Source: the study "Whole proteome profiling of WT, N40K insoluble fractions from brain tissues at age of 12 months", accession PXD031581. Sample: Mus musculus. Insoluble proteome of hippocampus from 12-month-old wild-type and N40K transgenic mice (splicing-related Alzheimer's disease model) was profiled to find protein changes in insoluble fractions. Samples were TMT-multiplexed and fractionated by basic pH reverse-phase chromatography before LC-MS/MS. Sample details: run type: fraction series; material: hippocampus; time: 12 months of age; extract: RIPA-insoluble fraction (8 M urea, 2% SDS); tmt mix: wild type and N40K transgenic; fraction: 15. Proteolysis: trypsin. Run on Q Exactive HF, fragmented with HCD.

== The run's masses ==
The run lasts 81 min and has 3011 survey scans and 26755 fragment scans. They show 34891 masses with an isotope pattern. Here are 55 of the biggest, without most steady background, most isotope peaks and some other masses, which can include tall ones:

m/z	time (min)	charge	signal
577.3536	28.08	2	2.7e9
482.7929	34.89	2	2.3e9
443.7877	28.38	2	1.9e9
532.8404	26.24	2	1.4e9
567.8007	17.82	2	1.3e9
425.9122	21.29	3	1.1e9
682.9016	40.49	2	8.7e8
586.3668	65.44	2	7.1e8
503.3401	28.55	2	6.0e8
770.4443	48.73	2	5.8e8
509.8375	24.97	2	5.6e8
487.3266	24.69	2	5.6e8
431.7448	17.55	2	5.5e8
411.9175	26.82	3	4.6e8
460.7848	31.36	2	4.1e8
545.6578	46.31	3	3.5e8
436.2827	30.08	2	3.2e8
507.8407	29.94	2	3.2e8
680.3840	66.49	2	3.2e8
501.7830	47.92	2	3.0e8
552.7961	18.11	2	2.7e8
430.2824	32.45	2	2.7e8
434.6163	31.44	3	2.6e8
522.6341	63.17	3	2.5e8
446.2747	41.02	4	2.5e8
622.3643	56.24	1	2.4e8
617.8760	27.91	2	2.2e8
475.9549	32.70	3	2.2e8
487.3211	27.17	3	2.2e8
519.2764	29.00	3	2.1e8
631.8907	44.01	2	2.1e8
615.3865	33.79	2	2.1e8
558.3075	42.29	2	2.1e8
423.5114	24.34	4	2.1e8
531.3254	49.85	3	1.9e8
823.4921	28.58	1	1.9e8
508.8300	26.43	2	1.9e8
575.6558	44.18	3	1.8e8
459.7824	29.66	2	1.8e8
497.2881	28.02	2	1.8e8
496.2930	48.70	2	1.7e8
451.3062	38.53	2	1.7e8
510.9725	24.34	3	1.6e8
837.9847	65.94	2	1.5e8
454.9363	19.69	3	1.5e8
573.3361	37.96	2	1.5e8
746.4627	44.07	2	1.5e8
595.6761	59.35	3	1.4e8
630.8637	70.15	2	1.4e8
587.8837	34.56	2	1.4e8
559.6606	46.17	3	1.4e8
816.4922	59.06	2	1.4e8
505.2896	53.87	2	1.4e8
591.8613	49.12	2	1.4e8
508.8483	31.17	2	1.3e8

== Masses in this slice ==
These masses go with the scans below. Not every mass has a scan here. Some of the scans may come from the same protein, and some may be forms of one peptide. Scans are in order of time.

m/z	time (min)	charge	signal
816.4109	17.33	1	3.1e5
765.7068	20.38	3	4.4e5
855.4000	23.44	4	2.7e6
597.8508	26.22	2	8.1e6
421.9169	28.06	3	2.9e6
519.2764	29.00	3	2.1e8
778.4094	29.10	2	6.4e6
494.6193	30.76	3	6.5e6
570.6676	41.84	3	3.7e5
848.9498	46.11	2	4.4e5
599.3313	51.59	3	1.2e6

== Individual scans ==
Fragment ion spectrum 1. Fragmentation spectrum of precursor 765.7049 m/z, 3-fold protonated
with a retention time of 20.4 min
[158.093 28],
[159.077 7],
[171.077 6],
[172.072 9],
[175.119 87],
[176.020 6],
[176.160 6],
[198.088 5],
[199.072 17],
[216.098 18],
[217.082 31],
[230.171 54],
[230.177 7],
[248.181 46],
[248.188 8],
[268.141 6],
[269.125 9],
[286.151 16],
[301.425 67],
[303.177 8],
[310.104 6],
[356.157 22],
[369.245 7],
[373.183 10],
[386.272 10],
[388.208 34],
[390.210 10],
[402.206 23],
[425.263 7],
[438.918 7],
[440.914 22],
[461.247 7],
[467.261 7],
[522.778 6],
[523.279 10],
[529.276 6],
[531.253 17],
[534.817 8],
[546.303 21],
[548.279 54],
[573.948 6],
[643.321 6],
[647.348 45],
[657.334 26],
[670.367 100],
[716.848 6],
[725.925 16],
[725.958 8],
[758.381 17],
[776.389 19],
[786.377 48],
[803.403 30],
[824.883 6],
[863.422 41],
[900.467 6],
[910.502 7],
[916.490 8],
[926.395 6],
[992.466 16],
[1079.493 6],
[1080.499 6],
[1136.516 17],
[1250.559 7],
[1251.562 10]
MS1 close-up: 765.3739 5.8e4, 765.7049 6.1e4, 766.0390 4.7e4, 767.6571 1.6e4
Call: [TMT6plex]-RC[Carbamidomethyl]QEIQN[Deamidated]GSESEVSASQR
Estimated confidence: 0.60
Other possibilities: [TMT6plex]-RC[Carbamidomethyl]QEIQNGSESEVSASQR with an M+1 precursor (confidence 0.30)
Deamidation and a 13C precursor both add about 1 Da.
From: Protein SGT1 homolog (Sugt1, Q9CX34)
Marked peaks, assuming the first: 158.09 [y1-NH3+]; 159.08 [internal SA]; 175.12 [y1+]; 198.09 [internal SQ-H2O]; 199.07 [internal SE-H2O]; 216.10 [internal SQ]; 217.08 [internal SE]; 230.17 [cleaved tag]; 286.15 [y2-NH3+]; 303.18 [y2+]; 373.18 [y3-NH3+]; 386.27 [b1+]; 390.21 [y3+]; 402.21 [b4++]; 461.25 [y4+]; 522.78 [b6++]; 529.28 [b2-NH3+]; 531.25 [y5-NH3+]; 546.30 [b2+]; 548.28 [y5+]; 647.35 [y6+]; 657.33 [b3-NH3+]; 758.38 [y7-H2O+]; 776.39 [y7+]; 786.38 [b4-NH3+]; 803.40 [b4+]; 824.88 [b12++]; 863.42 [y8+]; 916.49 [b5+]; 992.47 [y9+]; 1079.49 [y10+]; 1080.50 [y10+ isotope]; 1136.52 [y11+]

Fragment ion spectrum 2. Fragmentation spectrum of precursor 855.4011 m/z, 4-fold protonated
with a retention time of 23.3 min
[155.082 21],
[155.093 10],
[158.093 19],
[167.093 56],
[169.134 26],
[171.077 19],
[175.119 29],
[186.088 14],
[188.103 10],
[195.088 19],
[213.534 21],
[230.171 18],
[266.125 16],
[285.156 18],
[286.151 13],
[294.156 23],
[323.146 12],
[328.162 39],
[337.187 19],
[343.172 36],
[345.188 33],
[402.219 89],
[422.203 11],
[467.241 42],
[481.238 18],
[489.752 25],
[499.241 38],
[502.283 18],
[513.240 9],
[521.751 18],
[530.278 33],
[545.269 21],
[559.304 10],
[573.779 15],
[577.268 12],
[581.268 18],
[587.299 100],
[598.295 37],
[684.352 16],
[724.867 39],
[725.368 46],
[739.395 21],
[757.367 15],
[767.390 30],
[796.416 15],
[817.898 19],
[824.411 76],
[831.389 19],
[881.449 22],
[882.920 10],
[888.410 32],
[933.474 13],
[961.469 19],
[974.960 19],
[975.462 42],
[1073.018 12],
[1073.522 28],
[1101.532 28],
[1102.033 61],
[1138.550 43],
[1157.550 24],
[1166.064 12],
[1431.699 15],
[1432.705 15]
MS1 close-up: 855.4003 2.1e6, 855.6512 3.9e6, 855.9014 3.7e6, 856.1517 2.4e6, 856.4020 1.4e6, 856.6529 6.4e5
Call: [TMT6plex]-GDQGPM[Oxidation]GHQGPVGQEGEPGRPGS[Phospho]PGLPGMPGR
Estimated confidence: 0.30
Other possibilities: none close
From: Collagen alpha-2(IV) chain (Col4a2, P08122), if the peptide is right
Marked peaks: 158.09 [y1-NH3+]; 175.12 [y1+]; 230.17 [cleaved tag]; 285.16 [internal VGQ]; 323.15 [internal GHQ]; 402.22 [b2+]; 502.28 [a3+]; 513.24 [b8++]; 530.28 [b3+]; 559.30 [a4+]; 577.27 [b9++]; 587.30 [b4+]; 684.35 [b5+]; 767.39 [y8-NH3+]; 824.41 [b7-CH4SO+]; 831.39 [b6+]; 888.41 [b7+]; 961.47 [b8-CH4SO+]; 1157.55 [b21++]

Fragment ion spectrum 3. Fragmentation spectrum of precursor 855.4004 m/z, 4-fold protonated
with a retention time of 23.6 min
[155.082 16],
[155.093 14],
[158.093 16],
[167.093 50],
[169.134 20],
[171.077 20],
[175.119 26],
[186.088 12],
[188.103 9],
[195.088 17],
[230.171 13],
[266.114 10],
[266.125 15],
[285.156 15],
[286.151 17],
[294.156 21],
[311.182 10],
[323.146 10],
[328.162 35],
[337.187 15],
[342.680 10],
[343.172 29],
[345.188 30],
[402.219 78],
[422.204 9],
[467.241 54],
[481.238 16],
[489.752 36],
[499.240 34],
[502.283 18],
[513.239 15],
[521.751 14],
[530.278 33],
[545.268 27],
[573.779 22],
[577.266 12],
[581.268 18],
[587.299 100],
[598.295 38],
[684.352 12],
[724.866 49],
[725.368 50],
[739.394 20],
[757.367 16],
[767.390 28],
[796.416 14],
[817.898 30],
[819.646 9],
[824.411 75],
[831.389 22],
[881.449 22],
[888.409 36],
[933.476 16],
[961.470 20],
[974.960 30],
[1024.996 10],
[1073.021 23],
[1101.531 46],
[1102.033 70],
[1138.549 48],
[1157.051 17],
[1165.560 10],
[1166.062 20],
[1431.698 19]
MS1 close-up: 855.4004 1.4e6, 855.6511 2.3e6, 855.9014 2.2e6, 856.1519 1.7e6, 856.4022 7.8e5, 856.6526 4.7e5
Call: [TMT6plex]-GDQGPM[Oxidation]GHQGPVGQEGEPGRP[Oxidation]GSP[Oxidation]GLP[Oxidation]GM[Oxidation]P[Oxidation]GR
Estimated confidence: 0.35
Other possibilities: none close
From: Collagen alpha-2(IV) chain (Col4a2, P08122), if the peptide is right
Marked peaks: 158.09 [y1-NH3+]; 175.12 [y1+]; 230.17 [cleaved tag]; 285.16 [internal VGQ]; 311.18 [internal PGR]; 323.15 [internal GHQ]; 328.16 [y3-NH3+]; 345.19 [y3+]; 402.22 [b2+]; 502.28 [a3+]; 513.24 [b8++]; 530.28 [b3+]; 577.27 [b9++]; 587.30 [b4+]; 598.30 [y6-CH4SO+]; 684.35 [b5+]; 767.39 [b6-CH4SO+]; 824.41 [b7-CH4SO+]; 831.39 [b6+]; 881.45 [y9-CH4SO+]; 888.41 [b7+]; 961.47 [b8-CH4SO+]; 1138.55 [y12-CH4SO+]

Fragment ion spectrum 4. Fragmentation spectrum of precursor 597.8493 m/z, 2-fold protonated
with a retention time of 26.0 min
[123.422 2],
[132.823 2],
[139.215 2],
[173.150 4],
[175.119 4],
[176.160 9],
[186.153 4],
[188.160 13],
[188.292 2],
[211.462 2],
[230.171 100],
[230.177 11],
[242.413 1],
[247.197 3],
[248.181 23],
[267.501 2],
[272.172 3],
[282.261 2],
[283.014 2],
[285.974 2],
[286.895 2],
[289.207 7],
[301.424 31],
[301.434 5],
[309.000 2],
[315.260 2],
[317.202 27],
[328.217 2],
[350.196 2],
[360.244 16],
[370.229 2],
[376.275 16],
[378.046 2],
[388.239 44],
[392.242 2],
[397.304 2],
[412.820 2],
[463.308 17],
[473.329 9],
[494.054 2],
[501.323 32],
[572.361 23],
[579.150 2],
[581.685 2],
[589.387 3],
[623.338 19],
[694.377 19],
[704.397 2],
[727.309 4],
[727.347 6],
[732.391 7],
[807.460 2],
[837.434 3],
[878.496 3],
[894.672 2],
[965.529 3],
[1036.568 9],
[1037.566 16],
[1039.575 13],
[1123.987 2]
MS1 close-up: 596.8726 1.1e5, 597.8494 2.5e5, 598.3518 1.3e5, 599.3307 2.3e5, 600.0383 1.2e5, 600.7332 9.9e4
Call: [TMT6plex]-SALAC[Carbamidomethyl]SK[TMT6plex]
Estimated confidence: 0.99
Other possibilities: none close
From: Aminopeptidase N (Anpep, P97449)
Marked peaks: 230.17 [cleaved tag]; 289.21 [a1+]; 317.20 [b1+]; 360.24 [a2+]; 370.23 [b2-H2O+]; 376.28 [y1+]; 388.24 [b2+]; 463.31 [y2+]; 473.33 [a3+]; 501.32 [b3+]; 572.36 [b4+]; 623.34 [y3+]; 694.38 [y4+]; 704.40 [a5+]; 732.39 [b5+]; 807.46 [y5+]; 878.50 [y6+]

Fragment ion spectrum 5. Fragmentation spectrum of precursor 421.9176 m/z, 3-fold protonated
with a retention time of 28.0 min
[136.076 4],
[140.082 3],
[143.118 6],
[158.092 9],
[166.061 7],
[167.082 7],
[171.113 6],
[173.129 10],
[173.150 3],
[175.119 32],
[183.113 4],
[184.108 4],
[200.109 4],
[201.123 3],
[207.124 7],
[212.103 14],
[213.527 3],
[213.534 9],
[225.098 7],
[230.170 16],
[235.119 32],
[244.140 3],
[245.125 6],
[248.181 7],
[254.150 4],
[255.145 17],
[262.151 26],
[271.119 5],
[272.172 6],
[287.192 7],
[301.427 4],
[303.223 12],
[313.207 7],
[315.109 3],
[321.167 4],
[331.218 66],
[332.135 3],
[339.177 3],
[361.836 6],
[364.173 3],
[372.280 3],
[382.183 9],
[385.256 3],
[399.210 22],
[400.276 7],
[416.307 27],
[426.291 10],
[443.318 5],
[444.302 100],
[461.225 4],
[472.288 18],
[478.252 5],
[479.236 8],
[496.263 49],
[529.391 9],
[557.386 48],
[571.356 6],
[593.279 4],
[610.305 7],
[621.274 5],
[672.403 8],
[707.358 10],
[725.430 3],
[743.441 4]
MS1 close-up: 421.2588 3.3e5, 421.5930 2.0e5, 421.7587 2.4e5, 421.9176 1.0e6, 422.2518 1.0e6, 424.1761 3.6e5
Call: [TMT6plex]-TILPNPHSR
Estimated confidence: 0.99
Other possibilities: none close
From: Tyrosine-protein phosphatase non-receptor type 5 (Ptpn5, P54830)
Marked peaks: 158.09 [y1-NH3+]; 175.12 [y1+]; 184.11 [internal PN-CO]; 200.11 [y3++]; 207.12 [internal PH-CO]; 212.10 [internal PN]; 225.10 [internal HS]; 230.17 [cleaved tag]; 235.12 [internal PH]; 244.14 [y2-H2O+]; 245.13 [y2-NH3+]; 262.15 [y2+]; 303.22 [a1+]; 331.22 [b1+]; 382.18 [y3-NH3+]; 399.21 [y3+]; 416.31 [a2+]; 426.29 [b2-H2O+]; 444.30 [b2+]; 478.25 [y4-H2O+]; 479.24 [y4-NH3+]; 496.26 [y4+]; 529.39 [a3+]; 557.39 [b3+]; 593.28 [y5-NH3+]; 610.31 [y5+]; 707.36 [y6+]

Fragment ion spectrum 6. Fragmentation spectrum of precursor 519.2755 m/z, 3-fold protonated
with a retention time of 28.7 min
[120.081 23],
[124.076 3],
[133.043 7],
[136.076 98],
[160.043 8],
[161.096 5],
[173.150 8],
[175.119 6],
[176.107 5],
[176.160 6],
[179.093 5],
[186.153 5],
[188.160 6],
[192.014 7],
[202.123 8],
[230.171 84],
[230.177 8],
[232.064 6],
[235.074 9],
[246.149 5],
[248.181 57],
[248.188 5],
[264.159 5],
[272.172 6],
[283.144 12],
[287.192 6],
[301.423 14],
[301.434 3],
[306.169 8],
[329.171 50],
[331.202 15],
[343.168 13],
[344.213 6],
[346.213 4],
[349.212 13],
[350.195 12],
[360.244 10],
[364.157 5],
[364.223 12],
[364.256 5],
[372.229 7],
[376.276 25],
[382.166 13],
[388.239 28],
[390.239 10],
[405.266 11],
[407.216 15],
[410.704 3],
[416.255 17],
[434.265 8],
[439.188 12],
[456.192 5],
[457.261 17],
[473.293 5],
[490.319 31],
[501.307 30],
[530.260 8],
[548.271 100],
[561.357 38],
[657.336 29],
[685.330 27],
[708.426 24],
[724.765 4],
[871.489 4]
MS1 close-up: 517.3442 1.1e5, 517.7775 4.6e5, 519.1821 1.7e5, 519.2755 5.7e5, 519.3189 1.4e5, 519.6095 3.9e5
Call: [TMT6plex]-GTC[Carbamidomethyl]HYFANK[TMT6plex]
Estimated confidence: 0.99
Other possibilities: none close
From: Collagen alpha-2(IV) chain (Col4a2, P08122)
Marked peaks: 120.08 [immonium F]; 133.04 [immonium C(cam)]; 136.08 [immonium Y]; 230.17 [cleaved tag]; 287.19 [b1+]; 343.17 [b4++]; 360.24 [a2+]; 376.28 [y1+]; 388.24 [b2+]; 473.29 [y2-NH3+]; 490.32 [y2+]; 530.26 [b3-H2O+]; 548.27 [b3+]; 561.36 [y3+]; 657.34 [a4+]; 685.33 [b4+]; 708.43 [y4+]; 871.49 [y5+]

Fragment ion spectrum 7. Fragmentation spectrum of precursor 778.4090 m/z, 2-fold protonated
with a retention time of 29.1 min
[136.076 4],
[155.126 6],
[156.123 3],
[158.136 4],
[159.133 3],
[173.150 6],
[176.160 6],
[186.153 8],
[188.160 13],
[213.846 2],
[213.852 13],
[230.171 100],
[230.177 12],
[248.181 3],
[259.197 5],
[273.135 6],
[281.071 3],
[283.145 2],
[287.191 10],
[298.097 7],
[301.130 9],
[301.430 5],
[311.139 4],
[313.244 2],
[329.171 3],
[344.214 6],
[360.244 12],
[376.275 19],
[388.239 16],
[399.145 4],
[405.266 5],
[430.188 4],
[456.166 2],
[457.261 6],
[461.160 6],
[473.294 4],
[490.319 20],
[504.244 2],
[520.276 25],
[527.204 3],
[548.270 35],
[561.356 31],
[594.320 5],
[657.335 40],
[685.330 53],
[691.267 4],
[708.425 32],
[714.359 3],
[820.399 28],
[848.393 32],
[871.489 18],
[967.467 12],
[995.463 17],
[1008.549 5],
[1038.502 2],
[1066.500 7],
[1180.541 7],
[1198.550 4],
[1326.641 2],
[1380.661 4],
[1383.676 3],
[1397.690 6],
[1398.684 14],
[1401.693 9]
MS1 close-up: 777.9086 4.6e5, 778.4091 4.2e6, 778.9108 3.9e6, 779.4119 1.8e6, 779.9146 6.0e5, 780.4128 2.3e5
The same neutral mass as scan 6, in a different charge state and at about the same time. Shared peaks include scan 6's b2+, b3+, b4+, y1+, y2+, y3+, y4+ and y5+.
Call: [TMT6plex]-GTC[Carbamidomethyl]HYFANK[TMT6plex]
Estimated confidence: 0.99
Other possibilities: none close
From: Collagen alpha-2(IV) chain (Col4a2, P08122)
Marked peaks: 136.08 [immonium Y]; 230.17 [cleaved tag]; 259.20 [a1+]; 273.14 [internal HY-CO]; 283.15 [internal YF-CO]; 287.19 [b1+]; 298.10 [internal C[Carbamidomethyl]H]; 301.13 [internal HY]; 311.14 [internal YF]; 360.24 [a2+]; 376.28 [y1+]; 388.24 [b2+]; 399.15 [internal TC[Carbamidomethyl]H]; 461.16 [internal C[Carbamidomethyl]HY]; 473.29 [y2-NH3+]; 490.32 [y2+]; 520.28 [a3+]; 548.27 [b3+]; 561.36 [y3+]; 657.34 [a4+]; 685.33 [b4+]; 708.43 [y4+]; 820.40 [a5+]; 848.39 [b5+]; 871.49 [y5+]; 967.47 [a6+]; 995.46 [b6+]; 1008.55 [y6+]; 1038.50 [a7+]; 1066.50 [b7+]; 1180.54 [b8+]

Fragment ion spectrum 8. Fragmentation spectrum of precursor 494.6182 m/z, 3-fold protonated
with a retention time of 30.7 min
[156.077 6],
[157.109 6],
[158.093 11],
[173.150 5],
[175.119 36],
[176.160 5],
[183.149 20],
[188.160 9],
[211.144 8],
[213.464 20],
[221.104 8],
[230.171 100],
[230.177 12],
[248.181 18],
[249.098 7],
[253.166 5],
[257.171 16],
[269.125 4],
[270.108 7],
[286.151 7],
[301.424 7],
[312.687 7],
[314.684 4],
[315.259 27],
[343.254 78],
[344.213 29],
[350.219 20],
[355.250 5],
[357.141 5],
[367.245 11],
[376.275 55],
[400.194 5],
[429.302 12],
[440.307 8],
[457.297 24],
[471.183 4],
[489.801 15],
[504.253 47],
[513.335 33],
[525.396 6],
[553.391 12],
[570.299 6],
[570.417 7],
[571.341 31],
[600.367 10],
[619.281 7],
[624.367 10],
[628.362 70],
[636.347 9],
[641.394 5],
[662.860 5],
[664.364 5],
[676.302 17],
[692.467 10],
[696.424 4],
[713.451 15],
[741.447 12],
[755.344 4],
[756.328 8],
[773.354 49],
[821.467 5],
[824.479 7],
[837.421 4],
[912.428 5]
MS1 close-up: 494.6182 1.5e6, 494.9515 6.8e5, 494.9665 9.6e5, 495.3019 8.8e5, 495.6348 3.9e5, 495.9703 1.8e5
Call: [TMT6plex]-LPLRPGDSNQR
Estimated confidence: 0.99
Other possibilities: none close
From: non-specific serine/threonine protein kinase (Lmtk3, A0A3B2WCD2)
Marked peaks: 157.11 [y1-H2O+]; 158.09 [y1-NH3+]; 175.12 [y1+]; 230.17 [cleaved tag]; 270.11 [internal PGD]; 286.15 [y2-NH3+]; 315.26 [a1+]; 343.25 [b1+]; 355.25 [b4++]; 357.14 [internal PGDS]; 367.25 [internal PLR]; 400.19 [y3-NH3+]; 440.31 [b2+]; 471.18 [internal PGDSN]; 489.80 [b7++]; 504.25 [y4+]; 525.40 [a3+]; 553.39 [b3+]; 570.30 [y10++]; 619.28 [y5+]; 636.35 [internal PLRPGD]; 676.30 [y6+]; 692.47 [b4-NH3+]; 755.34 [y7-H2O+]; 756.33 [y7-NH3+]; 773.35 [y7+]; 912.43 [y8-NH3+]
Likely co-fragmented peptide: [TMT6plex]-NINGITQHK[TMT6plex] (3+, m/z 494.97): 376.28 [y1+]; 457.30 [b2+]; 513.34 [y2+]; 571.34 [b3+]; 628.36 [b4+]; 641.39 [y3+]; 741.45 [b5+]

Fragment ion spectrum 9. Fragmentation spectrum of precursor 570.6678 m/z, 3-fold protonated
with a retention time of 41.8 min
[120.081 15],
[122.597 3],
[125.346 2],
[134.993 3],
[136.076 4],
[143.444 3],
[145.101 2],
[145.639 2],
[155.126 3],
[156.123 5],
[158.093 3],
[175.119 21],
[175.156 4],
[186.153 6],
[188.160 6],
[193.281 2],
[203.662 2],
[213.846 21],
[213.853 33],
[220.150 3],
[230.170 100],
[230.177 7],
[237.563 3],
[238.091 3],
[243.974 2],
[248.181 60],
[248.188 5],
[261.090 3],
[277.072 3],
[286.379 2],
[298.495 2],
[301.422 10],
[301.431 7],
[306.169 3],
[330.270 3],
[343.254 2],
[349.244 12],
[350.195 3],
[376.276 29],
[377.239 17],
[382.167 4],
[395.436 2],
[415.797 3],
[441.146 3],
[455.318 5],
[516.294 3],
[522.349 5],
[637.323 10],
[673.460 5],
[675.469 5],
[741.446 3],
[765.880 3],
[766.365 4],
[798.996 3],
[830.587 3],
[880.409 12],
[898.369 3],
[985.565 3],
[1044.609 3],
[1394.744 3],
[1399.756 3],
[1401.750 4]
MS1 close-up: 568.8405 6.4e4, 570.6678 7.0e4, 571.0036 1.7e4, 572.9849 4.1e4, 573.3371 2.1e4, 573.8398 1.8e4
Call: [TMT6plex]-FMEENPK[TMT6plex]K[TMT6plex]
Estimated confidence: 0.95
Other possibilities: none close
From: Solute carrier family 35 member G2 (Slc35g2, D3YVE8)
Marked peaks: 120.08 [immonium F]; 230.17 [cleaved tag]; 349.24 [a1+]; 376.28 [y1+]; 377.24 [b1+]; 415.80 [y3++]; 637.32 [b3+]; 766.37 [b4+]; 830.59 [y3+]; 880.41 [b5+]

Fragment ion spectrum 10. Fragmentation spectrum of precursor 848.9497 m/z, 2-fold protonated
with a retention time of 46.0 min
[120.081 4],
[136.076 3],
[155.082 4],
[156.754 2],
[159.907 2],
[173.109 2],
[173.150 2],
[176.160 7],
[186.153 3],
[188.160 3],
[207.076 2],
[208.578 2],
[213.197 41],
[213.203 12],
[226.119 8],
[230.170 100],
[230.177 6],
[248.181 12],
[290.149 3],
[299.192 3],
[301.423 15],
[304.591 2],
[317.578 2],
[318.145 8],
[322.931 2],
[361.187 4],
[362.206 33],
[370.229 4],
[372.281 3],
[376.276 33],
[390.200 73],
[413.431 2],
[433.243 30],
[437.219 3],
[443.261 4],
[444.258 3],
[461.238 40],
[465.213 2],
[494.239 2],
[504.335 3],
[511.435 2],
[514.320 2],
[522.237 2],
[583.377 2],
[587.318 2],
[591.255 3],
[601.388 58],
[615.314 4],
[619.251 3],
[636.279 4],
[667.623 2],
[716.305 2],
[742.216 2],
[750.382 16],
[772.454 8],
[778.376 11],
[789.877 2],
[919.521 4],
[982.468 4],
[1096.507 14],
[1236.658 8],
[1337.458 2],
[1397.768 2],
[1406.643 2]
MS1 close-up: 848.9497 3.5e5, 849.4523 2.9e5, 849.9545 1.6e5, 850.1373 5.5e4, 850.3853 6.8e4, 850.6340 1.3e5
Call: [TMT6plex]-C[Carbamidomethyl]APGYFGNPQK[TMT6plex]
Estimated confidence: 0.99
Other possibilities: none close
From: Laminin subunit alpha-3 (Lama3, Q61789)
Marked peaks: 120.08 [immonium F]; 136.08 [immonium Y]; 155.08 [internal PG]; 226.12 [internal PQ]; 230.17 [cleaved tag]; 318.15 [internal PGY]; 362.21 [a1+]; 376.28 [y1+]; 390.20 [b1+]; 433.24 [a2+]; 461.24 [b2+]; 465.21 [internal PGYF]; 504.34 [y2+]; 522.24 [internal PGYFG]; 583.38 [y3-H2O+]; 587.32 [a4+]; 601.39 [y3+]; 615.31 [b4+]; 636.28 [internal PGYFGN]; 750.38 [a5+]; 772.45 [y5+]; 778.38 [b5+]; 919.52 [y6+]; 982.47 [b7+]; 1096.51 [b8+]; 1236.66 [y9+]

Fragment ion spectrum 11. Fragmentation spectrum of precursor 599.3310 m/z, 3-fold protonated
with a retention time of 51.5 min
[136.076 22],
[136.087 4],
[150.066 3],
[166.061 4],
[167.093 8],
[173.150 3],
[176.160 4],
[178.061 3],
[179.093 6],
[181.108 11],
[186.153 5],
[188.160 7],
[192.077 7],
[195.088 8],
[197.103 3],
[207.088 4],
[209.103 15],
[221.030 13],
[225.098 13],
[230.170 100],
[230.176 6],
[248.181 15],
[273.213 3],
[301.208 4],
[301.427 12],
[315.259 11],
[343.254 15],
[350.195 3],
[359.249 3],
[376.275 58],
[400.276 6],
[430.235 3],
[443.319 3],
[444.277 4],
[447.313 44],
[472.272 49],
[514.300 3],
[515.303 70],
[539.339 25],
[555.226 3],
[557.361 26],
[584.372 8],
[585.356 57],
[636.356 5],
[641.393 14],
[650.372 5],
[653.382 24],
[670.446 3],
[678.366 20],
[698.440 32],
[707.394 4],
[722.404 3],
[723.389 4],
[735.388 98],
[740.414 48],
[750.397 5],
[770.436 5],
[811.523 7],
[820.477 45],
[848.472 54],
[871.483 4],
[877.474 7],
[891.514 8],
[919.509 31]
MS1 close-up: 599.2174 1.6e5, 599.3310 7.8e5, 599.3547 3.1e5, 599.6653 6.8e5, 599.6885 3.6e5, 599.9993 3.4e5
Call: [TMT6plex]-IGDYGLAHSNYK[TMT6plex]
Estimated confidence: 0.99
Other possibilities: none close
From: non-specific serine/threonine protein kinase (Lmtk3, A0A3B2WCD2)
Marked peaks: 136.08 [immonium Y]; 181.11 [internal AH-CO]; 197.10 [internal HS-CO]; 207.09 [internal HS-H2O]; 209.10 [internal AH]; 225.10 [internal HS]; 230.17 [cleaved tag]; 315.26 [a1+]; 343.25 [b1+]; 359.25 [y1-NH3+]; 376.28 [y1+]; 400.28 [b2+]; 430.24 [y5-H2O++]; 515.30 [b3+]; 539.34 [y2+]; 636.36 [y3-NH3+]; 650.37 [a4+]; 653.38 [y3+]; 678.37 [b4+]; 707.39 [a5+]; 722.40 [y4-H2O+]; 723.39 [y4-NH3+]; 735.39 [b5+]; 740.41 [y4+]; 820.48 [a6+]; 848.47 [b6+]; 877.47 [y5+]; 891.51 [a7+]; 919.51 [b7+]

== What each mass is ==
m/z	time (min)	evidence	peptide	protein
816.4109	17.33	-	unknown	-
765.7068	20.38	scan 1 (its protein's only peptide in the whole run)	[TMT6plex]-RC[Carbamidomethyl]QEIQN[Deamidated]GSESEVSASQR (uncertain)	Sugt1 (rests on one peptide)
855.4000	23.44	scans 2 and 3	[TMT6plex]-GDQGPM[Oxidation]GHQGPVGQEGEPGRP[Oxidation]GSP[Oxidation]GLP[Oxidation]GM[Oxidation]P[Oxidation]GR (only a guess)	Col4a2, if the peptide is right
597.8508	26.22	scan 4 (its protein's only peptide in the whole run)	[TMT6plex]-SALAC[Carbamidomethyl]SK[TMT6plex]	Anpep (rests on one peptide)
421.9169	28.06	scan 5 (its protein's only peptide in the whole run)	[TMT6plex]-TILPNPHSR	Ptpn5 (rests on one peptide)
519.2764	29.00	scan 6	[TMT6plex]-GTC[Carbamidomethyl]HYFANK[TMT6plex]	Col4a2
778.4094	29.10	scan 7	[TMT6plex]-GTC[Carbamidomethyl]HYFANK[TMT6plex]	Col4a2
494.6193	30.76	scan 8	[TMT6plex]-LPLRPGDSNQR	Lmtk3
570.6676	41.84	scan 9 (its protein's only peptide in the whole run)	[TMT6plex]-FMEENPK[TMT6plex]K[TMT6plex]	Slc35g2 (rests on one peptide)
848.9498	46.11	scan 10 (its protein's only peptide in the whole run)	[TMT6plex]-C[Carbamidomethyl]APGYFGNPQK[TMT6plex]	Lama3 (rests on one peptide)
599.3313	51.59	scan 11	[TMT6plex]-IGDYGLAHSNYK[TMT6plex]	Lmtk3

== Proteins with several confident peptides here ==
- Scans 8 and 11: 2 peptides of non-specific serine/threonine protein kinase (Lmtk3, A0A3B2WCD2). These scans cover residues 282-293 and 1268-1278 of its 1446 residues.